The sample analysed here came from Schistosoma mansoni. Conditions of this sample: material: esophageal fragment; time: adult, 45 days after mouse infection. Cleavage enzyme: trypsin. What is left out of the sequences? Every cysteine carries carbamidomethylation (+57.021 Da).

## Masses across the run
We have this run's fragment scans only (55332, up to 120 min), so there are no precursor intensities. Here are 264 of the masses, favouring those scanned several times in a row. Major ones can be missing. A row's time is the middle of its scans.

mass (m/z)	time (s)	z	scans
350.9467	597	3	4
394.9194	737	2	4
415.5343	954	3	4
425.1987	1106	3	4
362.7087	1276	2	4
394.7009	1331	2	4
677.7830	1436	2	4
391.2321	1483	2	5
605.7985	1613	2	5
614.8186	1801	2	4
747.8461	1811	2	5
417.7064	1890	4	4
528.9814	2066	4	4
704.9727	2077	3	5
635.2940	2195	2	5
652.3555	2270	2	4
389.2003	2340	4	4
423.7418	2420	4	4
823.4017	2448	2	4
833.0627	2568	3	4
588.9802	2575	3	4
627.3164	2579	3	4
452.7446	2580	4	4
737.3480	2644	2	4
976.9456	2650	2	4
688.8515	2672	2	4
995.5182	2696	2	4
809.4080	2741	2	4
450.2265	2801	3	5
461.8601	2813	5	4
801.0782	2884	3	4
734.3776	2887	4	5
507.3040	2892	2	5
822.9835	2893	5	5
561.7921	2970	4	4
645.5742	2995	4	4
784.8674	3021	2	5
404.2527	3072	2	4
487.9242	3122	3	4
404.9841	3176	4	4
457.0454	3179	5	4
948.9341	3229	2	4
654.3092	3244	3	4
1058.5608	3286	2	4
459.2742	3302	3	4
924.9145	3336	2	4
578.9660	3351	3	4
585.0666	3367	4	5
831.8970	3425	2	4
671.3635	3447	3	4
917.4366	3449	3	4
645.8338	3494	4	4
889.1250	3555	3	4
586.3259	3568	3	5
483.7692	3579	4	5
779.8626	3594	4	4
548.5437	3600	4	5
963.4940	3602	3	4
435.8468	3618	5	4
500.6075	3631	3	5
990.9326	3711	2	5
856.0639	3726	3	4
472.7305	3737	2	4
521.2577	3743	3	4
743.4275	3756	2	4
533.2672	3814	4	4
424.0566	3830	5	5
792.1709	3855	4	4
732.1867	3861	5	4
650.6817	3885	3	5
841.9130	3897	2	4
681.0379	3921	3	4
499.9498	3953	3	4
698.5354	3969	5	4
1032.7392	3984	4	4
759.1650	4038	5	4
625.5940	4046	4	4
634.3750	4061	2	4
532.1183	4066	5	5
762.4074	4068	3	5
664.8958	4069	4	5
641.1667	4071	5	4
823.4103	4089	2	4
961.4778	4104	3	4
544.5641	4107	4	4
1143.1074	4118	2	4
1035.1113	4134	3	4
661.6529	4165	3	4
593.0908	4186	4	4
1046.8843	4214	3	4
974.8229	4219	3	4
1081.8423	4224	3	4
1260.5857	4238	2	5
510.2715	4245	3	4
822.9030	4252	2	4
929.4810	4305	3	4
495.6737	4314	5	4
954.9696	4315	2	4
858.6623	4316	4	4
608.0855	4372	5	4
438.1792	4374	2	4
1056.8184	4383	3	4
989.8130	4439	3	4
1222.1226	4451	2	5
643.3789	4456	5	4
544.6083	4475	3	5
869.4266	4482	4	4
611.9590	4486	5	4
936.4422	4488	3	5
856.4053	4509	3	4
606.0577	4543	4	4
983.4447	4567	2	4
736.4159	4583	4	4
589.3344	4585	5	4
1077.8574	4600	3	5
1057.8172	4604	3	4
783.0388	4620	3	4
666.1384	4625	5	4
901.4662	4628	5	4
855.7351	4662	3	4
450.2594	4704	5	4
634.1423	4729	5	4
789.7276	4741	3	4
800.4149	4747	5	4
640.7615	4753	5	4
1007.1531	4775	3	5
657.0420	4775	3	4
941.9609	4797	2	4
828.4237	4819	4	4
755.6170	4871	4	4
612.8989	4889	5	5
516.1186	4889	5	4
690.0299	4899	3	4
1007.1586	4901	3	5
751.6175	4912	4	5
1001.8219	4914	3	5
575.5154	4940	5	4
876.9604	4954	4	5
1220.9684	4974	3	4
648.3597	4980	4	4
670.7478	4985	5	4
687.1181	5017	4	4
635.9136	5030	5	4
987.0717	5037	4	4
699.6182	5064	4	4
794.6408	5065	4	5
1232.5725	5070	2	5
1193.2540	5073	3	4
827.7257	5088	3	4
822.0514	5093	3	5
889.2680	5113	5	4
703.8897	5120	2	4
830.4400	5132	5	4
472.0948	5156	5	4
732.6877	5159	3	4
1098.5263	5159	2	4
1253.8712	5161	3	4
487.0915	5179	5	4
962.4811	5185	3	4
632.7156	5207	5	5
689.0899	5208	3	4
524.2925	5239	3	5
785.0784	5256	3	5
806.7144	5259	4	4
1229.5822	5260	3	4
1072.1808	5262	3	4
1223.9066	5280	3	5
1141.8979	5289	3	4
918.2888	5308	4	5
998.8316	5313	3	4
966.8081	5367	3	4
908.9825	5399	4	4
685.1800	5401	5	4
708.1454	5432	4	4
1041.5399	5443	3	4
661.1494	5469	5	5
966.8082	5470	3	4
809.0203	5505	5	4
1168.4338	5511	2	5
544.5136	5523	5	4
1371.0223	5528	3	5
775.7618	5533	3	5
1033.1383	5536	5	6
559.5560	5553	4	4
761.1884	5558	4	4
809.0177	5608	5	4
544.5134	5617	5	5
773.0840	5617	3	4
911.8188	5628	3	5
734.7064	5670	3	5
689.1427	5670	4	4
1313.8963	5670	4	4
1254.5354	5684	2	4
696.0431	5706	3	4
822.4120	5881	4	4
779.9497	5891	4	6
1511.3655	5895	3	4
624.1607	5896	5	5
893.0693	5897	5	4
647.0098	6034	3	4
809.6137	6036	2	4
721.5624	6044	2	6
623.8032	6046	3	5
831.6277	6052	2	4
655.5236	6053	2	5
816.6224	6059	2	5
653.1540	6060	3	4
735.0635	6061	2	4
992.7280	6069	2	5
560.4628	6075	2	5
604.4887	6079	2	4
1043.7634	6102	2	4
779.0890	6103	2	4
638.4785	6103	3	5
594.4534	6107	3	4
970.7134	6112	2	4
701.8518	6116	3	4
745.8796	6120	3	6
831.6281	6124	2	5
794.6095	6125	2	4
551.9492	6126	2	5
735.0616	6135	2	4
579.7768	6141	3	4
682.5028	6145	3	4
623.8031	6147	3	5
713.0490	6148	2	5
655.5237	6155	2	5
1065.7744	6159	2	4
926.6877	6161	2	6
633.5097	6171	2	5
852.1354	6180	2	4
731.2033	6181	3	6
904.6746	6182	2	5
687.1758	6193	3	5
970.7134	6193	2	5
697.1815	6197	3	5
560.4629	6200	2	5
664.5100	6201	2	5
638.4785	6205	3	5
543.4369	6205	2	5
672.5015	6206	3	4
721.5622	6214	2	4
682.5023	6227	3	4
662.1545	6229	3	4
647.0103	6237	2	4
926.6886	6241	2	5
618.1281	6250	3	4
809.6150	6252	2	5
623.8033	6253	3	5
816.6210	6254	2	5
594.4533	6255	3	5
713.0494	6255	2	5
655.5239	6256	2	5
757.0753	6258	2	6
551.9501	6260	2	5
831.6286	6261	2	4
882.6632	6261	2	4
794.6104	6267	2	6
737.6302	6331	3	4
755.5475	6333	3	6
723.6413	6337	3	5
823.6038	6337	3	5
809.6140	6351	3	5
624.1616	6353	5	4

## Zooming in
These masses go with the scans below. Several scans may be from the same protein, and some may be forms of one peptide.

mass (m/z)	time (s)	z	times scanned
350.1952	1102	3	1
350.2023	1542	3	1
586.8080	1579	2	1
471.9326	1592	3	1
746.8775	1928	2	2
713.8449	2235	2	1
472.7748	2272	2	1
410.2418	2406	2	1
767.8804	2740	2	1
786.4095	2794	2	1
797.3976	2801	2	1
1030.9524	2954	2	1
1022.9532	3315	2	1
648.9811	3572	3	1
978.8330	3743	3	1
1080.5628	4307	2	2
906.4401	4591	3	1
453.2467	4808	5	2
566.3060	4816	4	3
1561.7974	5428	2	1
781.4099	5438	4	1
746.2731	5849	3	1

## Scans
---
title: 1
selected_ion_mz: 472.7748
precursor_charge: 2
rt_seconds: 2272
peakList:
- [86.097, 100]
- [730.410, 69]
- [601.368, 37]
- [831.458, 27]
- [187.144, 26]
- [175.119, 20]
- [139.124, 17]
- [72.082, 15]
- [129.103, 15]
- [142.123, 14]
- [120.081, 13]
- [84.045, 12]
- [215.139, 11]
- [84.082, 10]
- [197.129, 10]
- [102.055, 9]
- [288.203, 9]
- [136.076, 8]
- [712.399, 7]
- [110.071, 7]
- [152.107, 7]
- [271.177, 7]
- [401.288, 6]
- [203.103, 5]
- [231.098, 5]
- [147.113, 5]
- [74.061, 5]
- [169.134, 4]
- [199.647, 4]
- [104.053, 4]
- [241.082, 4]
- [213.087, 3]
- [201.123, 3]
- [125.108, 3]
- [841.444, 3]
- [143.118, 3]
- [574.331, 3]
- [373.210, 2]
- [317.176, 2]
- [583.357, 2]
Rank 1: LTEEAILR
ID confidence: 99%
Not ruled out: n/a
Fragment matches:
- 74.061: immonium T
- 84.045: immonium E-H2O
- 86.097: immonium L/I
- 102.055: immonium E
- 175.119: y1
- 187.144: a2
- 197.129: b2-H2O
- 203.103: TE-CO internal
- 213.087: TE-H2O internal
- 215.139: b2
- 231.098: TE internal
- 271.177: y2-NH3
- 288.203: y2
- 401.288: y3
- 583.357: y5-H2O
- 601.368: y5
- 712.399: y6-H2O
- 730.410: y6
- 831.458: y7

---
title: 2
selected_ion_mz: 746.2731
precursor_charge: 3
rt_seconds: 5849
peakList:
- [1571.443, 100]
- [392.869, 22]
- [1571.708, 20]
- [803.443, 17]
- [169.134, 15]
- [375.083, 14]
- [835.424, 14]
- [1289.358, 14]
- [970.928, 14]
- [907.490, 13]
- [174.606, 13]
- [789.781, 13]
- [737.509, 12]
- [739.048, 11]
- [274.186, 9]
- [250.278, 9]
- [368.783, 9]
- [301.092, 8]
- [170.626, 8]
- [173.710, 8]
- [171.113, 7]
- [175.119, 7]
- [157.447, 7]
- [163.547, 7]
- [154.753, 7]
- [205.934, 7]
Rank 1: unassigned

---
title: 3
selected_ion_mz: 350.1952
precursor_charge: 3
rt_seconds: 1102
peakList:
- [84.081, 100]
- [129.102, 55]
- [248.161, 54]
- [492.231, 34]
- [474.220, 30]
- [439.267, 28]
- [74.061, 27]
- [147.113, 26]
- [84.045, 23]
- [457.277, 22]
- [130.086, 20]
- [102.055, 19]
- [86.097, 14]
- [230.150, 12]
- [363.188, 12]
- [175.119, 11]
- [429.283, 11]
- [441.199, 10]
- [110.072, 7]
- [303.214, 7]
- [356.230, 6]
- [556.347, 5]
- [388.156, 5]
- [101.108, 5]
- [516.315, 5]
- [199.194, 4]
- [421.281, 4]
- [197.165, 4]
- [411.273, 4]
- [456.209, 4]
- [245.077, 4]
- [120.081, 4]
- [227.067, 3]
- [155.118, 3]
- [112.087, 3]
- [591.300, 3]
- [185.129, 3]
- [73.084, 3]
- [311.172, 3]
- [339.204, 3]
Rank 1: KLGGTVEDTK picked at isotope +1
ID confidence: 99%
Not ruled out: n/a
Fragment matches:
- 74.061: y1 2+
- 84.045: immonium E-H2O
- 84.081: immonium K-NH3
- 86.097: immonium L/I
- 101.108: a1
- 102.055: immonium E
- 129.102: y1-H2O
- 130.086: y1-NH3
- 147.113: y1
- 227.067: ED-H2O internal
- 230.150: y2-H2O
- 245.077: ED internal
- 248.161: y2
- 339.204: b4-NH3
- 356.230: b4
- 363.188: y3
- 429.283: a5
- 439.267: b5-H2O
- 457.277: b5
- 474.220: y4-H2O
- 492.231: y4
- 556.347: b6
- 591.300: y5

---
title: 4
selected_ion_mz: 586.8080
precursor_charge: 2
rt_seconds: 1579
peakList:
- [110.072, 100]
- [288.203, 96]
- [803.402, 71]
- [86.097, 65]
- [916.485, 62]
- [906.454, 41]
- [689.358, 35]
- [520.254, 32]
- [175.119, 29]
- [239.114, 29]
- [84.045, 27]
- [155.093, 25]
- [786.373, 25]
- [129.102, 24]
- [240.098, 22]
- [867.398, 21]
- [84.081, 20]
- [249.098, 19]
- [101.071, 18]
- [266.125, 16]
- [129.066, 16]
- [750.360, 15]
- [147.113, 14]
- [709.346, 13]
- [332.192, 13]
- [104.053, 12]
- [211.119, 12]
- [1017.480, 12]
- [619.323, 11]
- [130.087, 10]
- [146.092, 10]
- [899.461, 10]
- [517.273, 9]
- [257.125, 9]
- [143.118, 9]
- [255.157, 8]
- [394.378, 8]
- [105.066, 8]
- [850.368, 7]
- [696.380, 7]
Rank 1: QQINTANDLR
ID confidence: 99%
Not ruled out: n/a
Fragment matches:
- 84.045: immonium Q-NH3
- 86.097: immonium L/I
- 101.071: a1
- 175.119: y1
- 239.114: b2-H2O
- 240.098: b2-NH3
- 257.125: b2
- 288.203: y2
- 517.273: y4
- 689.358: y6
- 786.373: y7-NH3
- 803.402: y7
- 867.398: b8-H2O
- 899.461: y8-NH3
- 916.485: y8

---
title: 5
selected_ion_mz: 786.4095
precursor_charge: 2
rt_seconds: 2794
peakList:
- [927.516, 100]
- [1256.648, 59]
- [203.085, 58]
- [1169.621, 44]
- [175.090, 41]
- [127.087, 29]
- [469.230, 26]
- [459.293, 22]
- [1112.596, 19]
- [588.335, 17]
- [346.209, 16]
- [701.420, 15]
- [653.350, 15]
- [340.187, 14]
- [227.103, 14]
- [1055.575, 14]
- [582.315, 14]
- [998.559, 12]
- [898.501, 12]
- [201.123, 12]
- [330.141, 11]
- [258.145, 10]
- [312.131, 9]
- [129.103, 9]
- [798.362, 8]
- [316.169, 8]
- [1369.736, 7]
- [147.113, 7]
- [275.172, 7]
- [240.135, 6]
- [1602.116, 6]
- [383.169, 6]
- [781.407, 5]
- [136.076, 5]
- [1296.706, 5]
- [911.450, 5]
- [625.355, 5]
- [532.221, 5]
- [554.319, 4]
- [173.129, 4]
Rank 1: AMISGGGAPEIEIAQK
ID confidence: 99%
Not ruled out: n/a
Fragment matches:
- 129.103: y1-H2O
- 147.113: y1
- 173.129: IS-CO internal
- 175.090: a2
- 201.123: IS internal
- 203.085: b2
- 227.103: PE internal
- 258.145: y2-NH3
- 275.172: y2
- 316.169: b3
- 340.187: PEI internal
- 346.209: y3
- 459.293: y4
- 469.230: PEIE internal
- 582.315: PEIEI internal
- 588.335: y5
- 653.350: PEIEIA internal
- 701.420: y6
- 927.516: y8
- 998.559: y9
- 1055.575: y10
- 1112.596: y11
- 1169.621: y12
- 1256.648: y13
- 1369.736: y14

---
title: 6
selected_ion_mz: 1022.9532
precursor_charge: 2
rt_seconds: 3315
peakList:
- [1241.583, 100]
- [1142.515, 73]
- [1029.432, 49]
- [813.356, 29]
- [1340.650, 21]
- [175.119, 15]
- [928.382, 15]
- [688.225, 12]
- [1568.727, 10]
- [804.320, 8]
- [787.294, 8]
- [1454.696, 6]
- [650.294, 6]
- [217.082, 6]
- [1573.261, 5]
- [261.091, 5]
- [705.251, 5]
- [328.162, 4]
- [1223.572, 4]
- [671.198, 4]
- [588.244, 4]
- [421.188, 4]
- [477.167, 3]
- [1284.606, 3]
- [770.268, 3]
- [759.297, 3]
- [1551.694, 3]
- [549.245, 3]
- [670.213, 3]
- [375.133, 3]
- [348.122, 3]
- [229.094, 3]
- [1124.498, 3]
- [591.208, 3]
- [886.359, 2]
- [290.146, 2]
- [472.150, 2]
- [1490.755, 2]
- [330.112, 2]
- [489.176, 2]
Rank 1: TDMENNVVITDYTQMDR
ID confidence: 99%
Not ruled out: n/a
Fragment matches:
- 175.119: y1
- 217.082: b2
- 229.094: NN internal
- 261.091: ME internal
- 290.146: y2
- 328.162: NNV internal
- 330.112: b3-H2O
- 348.122: b3
- 375.133: MEN internal
- 421.188: y3
- 477.167: b4
- 489.176: MENN internal
- 549.245: y4
- 591.208: b5
- 650.294: y5
- 688.225: b6-NH3
- 705.251: b6
- 787.294: b7-NH3
- 804.320: b7
- 813.356: y6
- 886.359: b8-NH3
- 928.382: y7
- 1029.432: y8
- 1124.498: y9-H2O
- 1142.515: y9
- 1223.572: y10-H2O
- 1241.583: y10
- 1340.650: y11
- 1454.696: y12
- 1568.727: y13

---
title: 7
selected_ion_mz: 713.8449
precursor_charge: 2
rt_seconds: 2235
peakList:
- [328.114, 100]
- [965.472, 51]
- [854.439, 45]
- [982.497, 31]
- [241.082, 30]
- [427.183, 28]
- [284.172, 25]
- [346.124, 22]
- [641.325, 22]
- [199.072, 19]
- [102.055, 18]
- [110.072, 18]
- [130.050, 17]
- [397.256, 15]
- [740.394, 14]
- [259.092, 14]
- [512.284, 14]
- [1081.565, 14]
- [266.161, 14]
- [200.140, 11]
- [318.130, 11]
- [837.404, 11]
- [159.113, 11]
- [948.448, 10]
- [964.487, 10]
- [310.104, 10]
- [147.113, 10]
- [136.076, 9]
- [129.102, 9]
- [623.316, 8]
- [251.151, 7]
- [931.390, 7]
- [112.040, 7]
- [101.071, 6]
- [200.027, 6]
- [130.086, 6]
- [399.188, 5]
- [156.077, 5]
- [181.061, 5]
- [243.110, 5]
Rank 1: [Acetyl]-SESVQNVEDLHK
ID confidence: 99%
Not ruled out: n/a
Fragment matches:
- 101.071: immonium Q
- 102.055: a1
- 110.072: immonium H
- 129.102: y1-H2O
- 130.050: b1
- 130.086: y1-NH3
- 147.113: y1
- 241.082: b2-H2O
- 243.110: QN internal
- 251.151: LH internal
- 259.092: b2
- 266.161: y2-H2O
- 284.172: y2
- 318.130: a3
- 328.114: b3-H2O
- 346.124: b3
- 397.256: y3
- 427.183: b4-H2O
- 512.284: y4
- 623.316: y5-H2O
- 641.325: y5
- 740.394: y6
- 837.404: y7-NH3
- 854.439: y7
- 964.487: y8-H2O
- 965.472: y8-NH3
- 982.497: y8
- 1081.565: y9

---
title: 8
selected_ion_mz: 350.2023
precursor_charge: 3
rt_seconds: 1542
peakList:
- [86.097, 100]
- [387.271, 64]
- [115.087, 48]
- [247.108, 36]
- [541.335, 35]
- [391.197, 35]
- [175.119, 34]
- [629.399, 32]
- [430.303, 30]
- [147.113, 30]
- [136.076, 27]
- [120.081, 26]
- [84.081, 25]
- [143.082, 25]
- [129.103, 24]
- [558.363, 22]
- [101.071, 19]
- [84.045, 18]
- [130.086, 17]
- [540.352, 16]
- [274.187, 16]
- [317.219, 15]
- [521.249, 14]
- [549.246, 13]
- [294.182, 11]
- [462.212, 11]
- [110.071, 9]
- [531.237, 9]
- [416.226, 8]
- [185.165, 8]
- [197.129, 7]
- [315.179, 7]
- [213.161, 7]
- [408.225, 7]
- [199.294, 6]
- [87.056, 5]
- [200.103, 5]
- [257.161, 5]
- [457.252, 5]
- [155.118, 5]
Rank 1: GRTM[Oxidation]SILVR
ID confidence: 99%
Not ruled out: n/a
Fragment matches:
- 86.097: immonium L/I
- 175.119: y1
- 257.161: y2-NH3
- 274.187: y2
- 315.179: b3
- 387.271: y3
- 462.212: b4
- 521.249: a5
- 531.237: b5-H2O
- 549.246: b5
Apparently also in the isolation window: AAQLGLK (2+), giving b2 143.082, y1 147.113, y3 317.219, y4 430.303, y5 558.363, y6 629.399

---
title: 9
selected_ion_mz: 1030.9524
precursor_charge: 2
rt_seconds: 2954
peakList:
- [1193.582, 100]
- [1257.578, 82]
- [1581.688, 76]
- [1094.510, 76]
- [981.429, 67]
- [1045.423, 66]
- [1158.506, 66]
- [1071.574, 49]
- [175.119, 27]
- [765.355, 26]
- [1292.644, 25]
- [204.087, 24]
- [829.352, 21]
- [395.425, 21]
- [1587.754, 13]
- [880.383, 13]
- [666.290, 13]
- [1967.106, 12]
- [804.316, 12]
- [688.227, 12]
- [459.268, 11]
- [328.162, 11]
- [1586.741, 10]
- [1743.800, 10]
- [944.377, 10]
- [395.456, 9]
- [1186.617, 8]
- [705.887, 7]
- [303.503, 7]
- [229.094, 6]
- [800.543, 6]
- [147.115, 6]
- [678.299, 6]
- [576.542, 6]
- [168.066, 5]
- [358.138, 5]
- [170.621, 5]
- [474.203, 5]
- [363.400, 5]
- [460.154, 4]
Against scan 6, the neutral mass is about 16.00 Da heavier. Shared peaks include scan 6's b7 and y1. Moved by the same mass: scan 6's y5 to 666.290, y6 to 829.352, y7 to 944.377, y8 to 1045.423, y9 to 1158.506.
Rank 1: TDMENNVVITDYTQM[Oxidation]DR
ID confidence: 90%
Not ruled out: n/a
Fragment matches:
- 175.119: y1
- 328.162: NNV internal
- 358.138: ENN internal
- 666.290: y5
- 688.227: b6-NH3
- 765.355: y6-CH4SO
- 804.316: b7
- 829.352: y6
- 880.383: y7-CH4SO
- 944.377: y7
- 981.429: y8-CH4SO
- 1045.423: y8
- 1094.510: y9-CH4SO
- 1158.506: y9
- 1193.582: y10-CH4SO
- 1257.578: y10
- 1292.644: y11-CH4SO

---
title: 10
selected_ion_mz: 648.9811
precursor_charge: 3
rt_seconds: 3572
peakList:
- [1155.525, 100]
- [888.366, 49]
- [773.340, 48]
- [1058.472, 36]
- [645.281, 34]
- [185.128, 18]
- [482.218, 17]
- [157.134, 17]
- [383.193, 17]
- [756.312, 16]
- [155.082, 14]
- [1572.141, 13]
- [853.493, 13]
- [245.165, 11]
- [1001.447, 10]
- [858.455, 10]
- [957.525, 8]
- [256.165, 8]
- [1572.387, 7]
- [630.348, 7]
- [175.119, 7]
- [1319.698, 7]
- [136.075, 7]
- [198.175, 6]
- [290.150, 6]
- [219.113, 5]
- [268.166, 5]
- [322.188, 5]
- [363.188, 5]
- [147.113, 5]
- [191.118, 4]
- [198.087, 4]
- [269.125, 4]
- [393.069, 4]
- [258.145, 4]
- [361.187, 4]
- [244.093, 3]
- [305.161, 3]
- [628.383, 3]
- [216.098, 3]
Rank 1: LAAFANTTPGLDQYCFR
ID confidence: 99%
Not ruled out: n/a
Fragment matches:
- 136.075: immonium Y
- 155.082: PG internal
- 157.134: a2
- 175.119: y1
- 185.128: b2
- 191.118: AF-CO internal
- 198.087: NT-H2O internal
- 216.098: NT internal
- 219.113: AF internal
- 244.093: DQ internal
- 256.165: b3
- 268.166: PGL internal
- 290.150: AAF internal
- 305.161: y2-NH3
- 322.188: y2
- 361.187: AAFA internal
- 383.193: PGLD internal
- 482.218: y3
- 645.281: y4
- 756.312: y5-NH3
- 773.340: y5
- 888.366: y6
- 1001.447: y7
- 1058.472: y8
- 1155.525: y9

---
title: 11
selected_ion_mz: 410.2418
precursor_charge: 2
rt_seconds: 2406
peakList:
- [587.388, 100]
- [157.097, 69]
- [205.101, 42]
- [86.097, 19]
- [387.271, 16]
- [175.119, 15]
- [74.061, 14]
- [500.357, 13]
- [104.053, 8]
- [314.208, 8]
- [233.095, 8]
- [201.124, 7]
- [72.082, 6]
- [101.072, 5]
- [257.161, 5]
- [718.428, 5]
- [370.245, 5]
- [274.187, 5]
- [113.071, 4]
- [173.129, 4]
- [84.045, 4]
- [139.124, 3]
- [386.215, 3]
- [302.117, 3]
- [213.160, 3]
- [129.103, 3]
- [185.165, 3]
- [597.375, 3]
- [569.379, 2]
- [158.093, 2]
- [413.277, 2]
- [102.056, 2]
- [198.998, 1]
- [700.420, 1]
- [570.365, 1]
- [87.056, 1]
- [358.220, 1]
Compared with scan 8, the neutral mass is about 229.12 Da lighter. Shared peaks include scan 8's y1, y2 and y3. Shifted by that mass: that scan's b4 to 233.095 (b2 here).
Rank 1: TMSILVR
ID confidence: 99%
Not ruled out: n/a
Fragment matches:
- 72.082: immonium V
- 74.061: a1
- 86.097: immonium L/I
- 104.053: immonium M
- 158.093: y1-NH3
- 173.129: SI-CO internal
- 175.119: y1
- 185.165: LV-CO internal
- 201.124: SI internal
- 205.101: a2
- 213.160: LV internal
- 233.095: b2
- 257.161: y2-NH3
- 274.187: y2
- 302.117: b3-H2O
- 314.208: SIL internal
- 370.245: y3-NH3
- 387.271: y3
- 413.277: SILV internal
- 500.357: y4
- 569.379: y5-H2O
- 570.365: y5-NH3
- 587.388: y5
- 700.420: y6-H2O
- 718.428: y6

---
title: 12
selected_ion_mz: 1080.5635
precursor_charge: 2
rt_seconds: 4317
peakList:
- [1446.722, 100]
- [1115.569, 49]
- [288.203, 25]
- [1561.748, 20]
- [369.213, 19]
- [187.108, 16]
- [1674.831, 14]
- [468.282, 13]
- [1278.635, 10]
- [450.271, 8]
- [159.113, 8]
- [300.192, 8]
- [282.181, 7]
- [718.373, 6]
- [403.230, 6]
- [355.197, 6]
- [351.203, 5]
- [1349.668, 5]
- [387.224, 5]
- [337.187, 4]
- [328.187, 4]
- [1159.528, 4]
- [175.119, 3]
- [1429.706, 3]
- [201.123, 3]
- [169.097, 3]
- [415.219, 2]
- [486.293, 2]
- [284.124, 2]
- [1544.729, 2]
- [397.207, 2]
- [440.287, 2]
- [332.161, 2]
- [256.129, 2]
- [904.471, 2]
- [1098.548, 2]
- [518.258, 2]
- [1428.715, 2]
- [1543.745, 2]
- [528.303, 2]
Rank 1: SVLSVIDPAYPNSVSLDDIR
ID confidence: 99%
Not ruled out: n/a
Fragment matches:
- 159.113: a2
- 169.097: b2-H2O
- 175.119: y1
- 187.108: b2
- 201.123: LS internal
- 282.181: b3-H2O
- 284.124: DPA internal
- 288.203: y2
- 300.192: b3
- 328.187: VID internal
- 332.161: PAY internal
- 369.213: b4-H2O
- 387.224: b4
- 397.207: IDPA internal
- 403.230: y3
- 415.219: SVID internal
- 468.282: b5-H2O
- 486.293: b5
- 518.258: y4
- 718.373: y6
- 904.471: y8
- 1098.548: y10-NH3
- 1115.569: y10
- 1278.635: y11
- 1349.668: y12
- 1428.715: y13-H2O
- 1429.706: y13-NH3
- 1446.722: y13
- 1543.745: y14-H2O
- 1544.729: y14-NH3
- 1561.748: y14
- 1674.831: y15

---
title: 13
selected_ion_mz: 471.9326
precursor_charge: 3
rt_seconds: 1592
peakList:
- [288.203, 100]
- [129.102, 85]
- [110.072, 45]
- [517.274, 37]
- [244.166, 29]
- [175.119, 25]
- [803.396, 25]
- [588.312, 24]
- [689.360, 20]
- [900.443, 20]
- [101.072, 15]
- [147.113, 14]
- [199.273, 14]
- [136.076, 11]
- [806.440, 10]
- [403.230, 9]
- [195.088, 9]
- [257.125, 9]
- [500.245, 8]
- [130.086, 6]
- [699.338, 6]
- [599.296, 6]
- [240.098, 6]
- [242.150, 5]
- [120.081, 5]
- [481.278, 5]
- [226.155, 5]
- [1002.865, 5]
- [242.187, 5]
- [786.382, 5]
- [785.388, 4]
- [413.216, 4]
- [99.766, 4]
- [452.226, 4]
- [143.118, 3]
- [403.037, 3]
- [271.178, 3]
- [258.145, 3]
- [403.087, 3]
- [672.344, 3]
Against scan 4, the neutral mass is about 241.17 Da heavier. Shared peaks include scan 4's y1, y2, y4, y6 and y7.
Rank 1: LKQQINTANDLR
ID confidence: 99%
Not ruled out: n/a
Fragment matches:
- 101.072: immonium Q
- 175.119: y1
- 242.150: QI internal
- 242.187: b2
- 257.125: QQ internal
- 271.178: y2-NH3
- 288.203: y2
- 403.230: y3
- 481.278: b4-NH3
- 500.245: y4-NH3
- 517.274: y4
- 588.312: y5
- 689.360: y6
- 785.388: y7-H2O
- 786.382: y7-NH3
- 803.396: y7

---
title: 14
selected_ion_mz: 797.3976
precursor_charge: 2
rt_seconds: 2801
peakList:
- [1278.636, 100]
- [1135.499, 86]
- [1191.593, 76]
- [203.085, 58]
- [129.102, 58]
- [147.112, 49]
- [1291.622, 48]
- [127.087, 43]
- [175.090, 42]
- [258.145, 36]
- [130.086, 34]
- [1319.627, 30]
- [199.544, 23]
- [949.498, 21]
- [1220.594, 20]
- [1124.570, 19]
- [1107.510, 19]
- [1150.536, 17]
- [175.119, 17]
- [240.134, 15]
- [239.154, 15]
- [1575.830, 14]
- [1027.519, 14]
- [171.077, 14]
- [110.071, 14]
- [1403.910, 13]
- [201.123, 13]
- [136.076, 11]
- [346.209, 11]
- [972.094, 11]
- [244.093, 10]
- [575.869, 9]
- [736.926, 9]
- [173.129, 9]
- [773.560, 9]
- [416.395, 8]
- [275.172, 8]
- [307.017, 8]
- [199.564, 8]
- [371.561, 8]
Compared with scan 5, the neutral mass is about 21.98 Da heavier. Recurring here: scan 5's b2, y1, y2 and y3. Moved by the same mass: that scan's y8 to 949.498, y12 to 1191.593, y13 to 1278.636.
Rank 1: AMISGGGAPEIEIAQK with a sodium ion in place of a proton (+21.982 Da); the site is not settled
ID confidence: 90%
Not ruled out: n/a
Fragment matches:
- 129.102: y1-H2O
- 130.086: y1-NH3
- 147.112: y1
- 173.129: IS-CO internal
- 175.090: a2
- 201.123: IS internal
- 203.085: b2
- 258.145: y2-NH3
- 275.172: y2
- 346.209: y3
- 949.498: y8
- 1107.510: a12
- 1135.499: b12
- 1191.593: y12
- 1278.636: y13
- 1319.627: b14

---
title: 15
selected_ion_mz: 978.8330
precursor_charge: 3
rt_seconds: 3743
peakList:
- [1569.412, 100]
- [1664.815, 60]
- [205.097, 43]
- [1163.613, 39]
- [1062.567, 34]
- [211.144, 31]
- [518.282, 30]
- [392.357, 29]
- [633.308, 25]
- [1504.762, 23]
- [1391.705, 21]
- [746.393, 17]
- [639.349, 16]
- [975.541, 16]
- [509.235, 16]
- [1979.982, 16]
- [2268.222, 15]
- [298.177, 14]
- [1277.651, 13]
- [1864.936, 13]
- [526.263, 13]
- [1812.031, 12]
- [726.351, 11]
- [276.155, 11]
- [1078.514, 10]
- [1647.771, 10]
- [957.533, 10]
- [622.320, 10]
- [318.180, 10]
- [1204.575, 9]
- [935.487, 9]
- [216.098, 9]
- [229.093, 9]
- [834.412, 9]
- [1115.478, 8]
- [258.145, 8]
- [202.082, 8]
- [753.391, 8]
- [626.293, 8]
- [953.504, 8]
Rank 1: FGLPISNNINTVCLNNTSTKLDELEK
ID confidence: 99%
Not ruled out: n/a
Fragment matches:
- 202.082: SN internal
- 205.097: b2
- 211.144: LP internal
- 216.098: NT internal
- 229.093: NN internal
- 258.145: y2-H2O
- 276.155: y2
- 298.177: PIS internal
- 318.180: b3
- 518.282: y4
- 526.263: PISNN internal
- 633.308: y5
- 639.349: PISNNI internal
- 746.393: y6
- 957.533: y8-H2O
- 975.541: y8
- 1062.567: y9
- 1163.613: y10
- 1277.651: y11
- 1391.705: y12
- 1647.771: y14-NH3
- 1664.815: y14
- 1864.936: y16

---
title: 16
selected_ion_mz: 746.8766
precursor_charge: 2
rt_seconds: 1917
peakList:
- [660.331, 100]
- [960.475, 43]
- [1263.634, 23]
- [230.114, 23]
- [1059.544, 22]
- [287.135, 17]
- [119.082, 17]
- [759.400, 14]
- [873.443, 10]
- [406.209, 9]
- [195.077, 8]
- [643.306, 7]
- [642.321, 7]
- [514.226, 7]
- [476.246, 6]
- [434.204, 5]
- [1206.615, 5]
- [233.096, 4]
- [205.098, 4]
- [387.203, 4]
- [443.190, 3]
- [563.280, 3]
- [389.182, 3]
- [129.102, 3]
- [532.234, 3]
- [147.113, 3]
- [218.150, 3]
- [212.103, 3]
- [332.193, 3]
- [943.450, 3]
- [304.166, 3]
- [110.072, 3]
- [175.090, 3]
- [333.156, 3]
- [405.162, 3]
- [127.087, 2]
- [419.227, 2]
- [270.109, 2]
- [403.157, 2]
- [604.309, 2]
Rank 1: TQGFVSNVPSGSNAK
ID confidence: 99%
Not ruled out: n/a
Fragment matches:
- 129.102: y1-H2O
- 147.113: y1
- 205.098: GF internal
- 212.103: b2-H2O
- 218.150: y2
- 230.114: b2
- 270.109: b3-NH3
- 287.135: b3
- 304.166: GFV internal
- 332.193: y3
- 333.156: QGF internal
- 406.209: a4
- 419.227: y4
- 434.204: b4
- 443.190: PSGSN internal
- 476.246: y5
- 514.226: PSGSNA internal
- 563.280: y6
- 642.321: y7-H2O
- 643.306: y7-NH3
- 660.331: y7
- 759.400: y8
- 873.443: y9
- 943.450: y10-NH3
- 960.475: y10
- 1059.544: y11
- 1206.615: y12
- 1263.634: y13

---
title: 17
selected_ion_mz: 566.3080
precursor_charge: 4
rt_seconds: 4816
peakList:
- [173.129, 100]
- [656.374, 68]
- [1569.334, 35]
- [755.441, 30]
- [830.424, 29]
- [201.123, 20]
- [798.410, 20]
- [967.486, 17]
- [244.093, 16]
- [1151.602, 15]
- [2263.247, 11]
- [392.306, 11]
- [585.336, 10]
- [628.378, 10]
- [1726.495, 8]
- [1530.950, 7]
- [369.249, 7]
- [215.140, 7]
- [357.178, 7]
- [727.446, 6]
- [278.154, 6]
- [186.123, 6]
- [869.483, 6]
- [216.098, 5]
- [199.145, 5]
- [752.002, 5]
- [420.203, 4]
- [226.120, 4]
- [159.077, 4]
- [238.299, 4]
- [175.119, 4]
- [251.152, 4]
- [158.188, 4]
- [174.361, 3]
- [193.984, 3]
Rank 1: SILRDAVNELALHYFNKMK
ID confidence: 99%
Not ruled out: n/a
Fragment matches:
- 173.129: a2
- 201.123: b2
- 216.098: NE-CO internal
- 244.093: NE internal
- 251.152: LH internal
- 278.154: y2
- 357.178: NEL internal
- 585.336: b5
- 628.378: a6
- 656.374: b6
- 727.446: a7
- 755.441: b7
- 830.424: y6
- 869.483: b8
- 967.486: y7
- 1151.602: y9

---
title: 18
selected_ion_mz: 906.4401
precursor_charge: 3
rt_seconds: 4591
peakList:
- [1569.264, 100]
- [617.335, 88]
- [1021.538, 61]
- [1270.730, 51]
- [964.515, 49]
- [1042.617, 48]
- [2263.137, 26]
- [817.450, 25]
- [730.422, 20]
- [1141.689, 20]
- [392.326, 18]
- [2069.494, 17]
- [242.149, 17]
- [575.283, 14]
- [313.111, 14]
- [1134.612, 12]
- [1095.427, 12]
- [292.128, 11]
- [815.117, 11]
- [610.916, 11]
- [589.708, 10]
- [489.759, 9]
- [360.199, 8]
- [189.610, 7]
Rank 1: IQFGEITDDAYQSDLGFSLGSLGQR
ID confidence: 90%
Not ruled out: n/a
Fragment matches:
- 242.149: b2
- 292.128: YQ internal
- 360.199: y3
- 575.283: b5
- 617.335: y6
- 730.422: y7
- 817.450: y8
- 964.515: y9
- 1021.538: y10
- 1134.612: y11

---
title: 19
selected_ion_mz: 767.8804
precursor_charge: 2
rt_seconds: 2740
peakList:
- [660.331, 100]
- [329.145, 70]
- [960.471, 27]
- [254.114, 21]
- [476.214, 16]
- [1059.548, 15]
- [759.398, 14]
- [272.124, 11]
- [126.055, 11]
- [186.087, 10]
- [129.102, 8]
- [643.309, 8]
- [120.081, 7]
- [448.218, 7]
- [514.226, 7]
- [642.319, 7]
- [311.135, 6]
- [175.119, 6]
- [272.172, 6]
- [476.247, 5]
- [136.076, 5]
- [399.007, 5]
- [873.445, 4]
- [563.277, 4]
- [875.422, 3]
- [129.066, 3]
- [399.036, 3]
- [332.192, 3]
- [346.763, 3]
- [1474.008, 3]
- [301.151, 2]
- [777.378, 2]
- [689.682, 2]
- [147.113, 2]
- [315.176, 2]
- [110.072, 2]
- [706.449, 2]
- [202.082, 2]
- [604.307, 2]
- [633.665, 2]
Relative to scan 16, the neutral mass is about 42.01 Da heavier. Shared peaks include scan 16's y3, y5, y6, y7, y8, y9, y10 and y11. Moved by the same mass: that scan's b2 to 272.124, b3 to 329.145, b4 to 476.214.
Rank 1: [Acetyl]-TQGFVSNVPSGSNAK
ID confidence: 99%
Not ruled out: n/a
Fragment matches:
- 120.081: immonium F
- 129.102: y1-H2O
- 147.113: y1
- 186.087: QG internal
- 202.082: SN internal
- 254.114: b2-H2O
- 272.124: b2
- 301.151: a3
- 311.135: b3-H2O
- 329.145: b3
- 332.192: y3
- 448.218: a4
- 476.214: b4
- 476.247: y5
- 514.226: PSGSNA internal
- 563.277: y6
- 642.319: y7-H2O
- 643.309: y7-NH3
- 660.331: y7
- 759.398: y8
- 873.445: y9
- 875.422: b8
- 960.471: y10
- 1059.548: y11

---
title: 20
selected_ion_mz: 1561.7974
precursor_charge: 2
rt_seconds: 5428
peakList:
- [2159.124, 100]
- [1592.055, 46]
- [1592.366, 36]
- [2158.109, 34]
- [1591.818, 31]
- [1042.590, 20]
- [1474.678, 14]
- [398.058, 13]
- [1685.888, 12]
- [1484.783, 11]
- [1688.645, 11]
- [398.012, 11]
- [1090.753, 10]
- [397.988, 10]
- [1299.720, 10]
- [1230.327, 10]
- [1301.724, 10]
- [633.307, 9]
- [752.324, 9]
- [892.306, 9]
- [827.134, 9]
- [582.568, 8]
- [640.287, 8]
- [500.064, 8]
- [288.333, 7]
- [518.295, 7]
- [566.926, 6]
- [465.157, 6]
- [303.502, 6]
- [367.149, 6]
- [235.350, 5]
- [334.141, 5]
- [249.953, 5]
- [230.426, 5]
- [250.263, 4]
Rank 1: AFADAFEVIPYTLAENAGLSPVQTVTELR
ID confidence: 60%
Not ruled out: n/a
Fragment matches:
- 334.141: FAD internal
- 518.295: y4
- 752.324: b7
- 1042.590: y9
- 1299.720: y12
- 1484.783: y14
- 2159.124: y20

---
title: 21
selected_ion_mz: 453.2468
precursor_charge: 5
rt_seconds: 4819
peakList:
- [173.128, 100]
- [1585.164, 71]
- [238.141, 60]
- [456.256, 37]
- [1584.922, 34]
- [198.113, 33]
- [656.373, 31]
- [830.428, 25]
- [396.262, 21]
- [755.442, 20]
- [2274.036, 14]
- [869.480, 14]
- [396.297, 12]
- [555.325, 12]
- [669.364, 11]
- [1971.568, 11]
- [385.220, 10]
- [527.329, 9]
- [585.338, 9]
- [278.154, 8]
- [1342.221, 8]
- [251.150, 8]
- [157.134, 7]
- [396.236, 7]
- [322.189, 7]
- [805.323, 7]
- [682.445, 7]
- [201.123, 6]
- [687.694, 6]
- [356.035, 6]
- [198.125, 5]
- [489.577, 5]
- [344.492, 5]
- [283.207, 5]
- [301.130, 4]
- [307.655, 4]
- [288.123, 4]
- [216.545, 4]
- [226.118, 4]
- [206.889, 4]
The same neutral mass as scan 17, in a different charge state and at about the same time. Recurring here: that scan's b2, b5, b6, b7, b8, y2 and y6.
Rank 1: SILRDAVNELALHYFNKMK
ID confidence: 90%
Not ruled out: n/a
Fragment matches:
- 173.128: a2
- 201.123: b2
- 278.154: y2
- 322.189: ALH internal
- 385.220: LRD internal
- 456.256: LRDA internal
- 585.338: b5
- 656.373: b6
- 755.442: b7
- 830.428: y6
- 869.480: b8

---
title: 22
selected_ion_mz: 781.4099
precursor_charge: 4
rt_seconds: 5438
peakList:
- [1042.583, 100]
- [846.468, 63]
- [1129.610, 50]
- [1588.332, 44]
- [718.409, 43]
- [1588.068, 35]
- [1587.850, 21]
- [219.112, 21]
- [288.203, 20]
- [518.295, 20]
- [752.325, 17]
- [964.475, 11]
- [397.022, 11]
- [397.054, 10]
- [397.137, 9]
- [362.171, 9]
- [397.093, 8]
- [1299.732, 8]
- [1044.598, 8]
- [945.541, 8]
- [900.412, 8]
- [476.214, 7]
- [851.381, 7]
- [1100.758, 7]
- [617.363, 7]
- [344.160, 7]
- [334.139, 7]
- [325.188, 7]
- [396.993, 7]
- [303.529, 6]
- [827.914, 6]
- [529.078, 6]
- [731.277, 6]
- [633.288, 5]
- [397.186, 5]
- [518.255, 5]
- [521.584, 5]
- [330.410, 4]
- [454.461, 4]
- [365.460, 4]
Rank 1: AFADAFEVIPYTLAENAGLSPVQTVTELR
ID confidence: 99%
Not ruled out: n/a
Fragment matches:
- 219.112: b2
- 288.203: y2
- 325.188: PVQ internal
- 334.139: FAD internal
- 344.160: PYT-H2O internal
- 362.171: PYT internal
- 476.214: b5
- 518.295: y4
- 617.363: y5
- 718.409: y6
- 752.325: b7
- 846.468: y7
- 851.381: b8
- 945.541: y8
- 964.475: b9
- 1042.583: y9
- 1129.610: y10
- 1299.732: y12

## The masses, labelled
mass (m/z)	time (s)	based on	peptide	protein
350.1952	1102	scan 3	KLGGTVEDTK picked at isotope +1	T-complex protein 1 subunit delta (G4VHD9)
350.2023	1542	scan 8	GRTM[Oxidation]SILVR	T-complex protein 1 subunit delta (G4VHD9)
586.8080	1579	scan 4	QQINTANDLR	Serine/threonine-protein phosphatase (Q9NFN2)
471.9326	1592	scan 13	LKQQINTANDLR	Serine/threonine-protein phosphatase (Q9NFN2)
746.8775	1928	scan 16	TQGFVSNVPSGSNAK	T-complex protein 1 subunit delta (G4VHD9)
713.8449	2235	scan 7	[Acetyl]-SESVQNVEDLHK	SAP domain-containing protein (A0A3Q0KI39)
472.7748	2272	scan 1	LTEEAILR	Serine/threonine-protein phosphatase (Q9NFN2)
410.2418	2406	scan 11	TMSILVR	T-complex protein 1 subunit delta (G4VHD9)
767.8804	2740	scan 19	[Acetyl]-TQGFVSNVPSGSNAK	T-complex protein 1 subunit delta (G4VHD9)
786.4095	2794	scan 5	AMISGGGAPEIEIAQK	T-complex protein 1 subunit delta (G4VHD9)
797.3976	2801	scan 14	AMISGGGAPEIEIAQK + a sodium ion in place of a proton (+21.982 Da) (site open)	T-complex protein 1 subunit delta (G4VHD9)
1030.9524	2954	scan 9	TDMENNVVITDYTQM[Oxidation]DR	T-complex protein 1 subunit delta (G4VHD9)
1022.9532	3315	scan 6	TDMENNVVITDYTQMDR	T-complex protein 1 subunit delta (G4VHD9)
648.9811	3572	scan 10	LAAFANTTPGLDQYCFR	T-complex protein 1 subunit delta (G4VHD9)
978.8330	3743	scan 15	FGLPISNNINTVCLNNTSTKLDELEK	SAP domain-containing protein (A0A3Q0KI39)
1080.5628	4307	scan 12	SVLSVIDPAYPNSVSLDDIR	T-complex protein 1 subunit delta (G4VHD9)
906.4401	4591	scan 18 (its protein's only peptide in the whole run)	IQFGEITDDAYQSDLGFSLGSLGQR	U4/U6 small nuclear ribonucleoprotein Prp31 (G4LW82) (rests on one peptide)
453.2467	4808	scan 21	SILRDAVNELALHYFNKMK	T-complex protein 1 subunit delta (G4VHD9)
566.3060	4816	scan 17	SILRDAVNELALHYFNKMK	T-complex protein 1 subunit delta (G4VHD9)
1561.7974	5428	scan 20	AFADAFEVIPYTLAENAGLSPVQTVTELR (uncertain)	T-complex protein 1 subunit delta (G4VHD9), if the peptide is right
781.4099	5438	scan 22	AFADAFEVIPYTLAENAGLSPVQTVTELR	T-complex protein 1 subunit delta (G4VHD9)
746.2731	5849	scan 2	unassigned	-

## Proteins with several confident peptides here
- Scans 1, 4 and 13: 3 peptides of Serine/threonine-protein phosphatase (Q9NFN2). These scans cover residues 53-60 and 558-569 of its 644 residues.
- Scans 3, 5, 6, 8, 9, 10, 11, 12, 14, 16, 17, 19, 21 and 22: 10 peptides of T-complex protein 1 subunit delta (G4VHD9). These scans cover residues 2-16, 188-207, 211-220, 257-273, 302-320, 380-388 and 417-478 of its 538 residues. Scan 20 may belong here too.
- Scans 7 and 15: 2 peptides of SAP domain-containing protein (A0A3Q0KI39). These scans cover residues 2-13 and 175-200 of its 288 residues.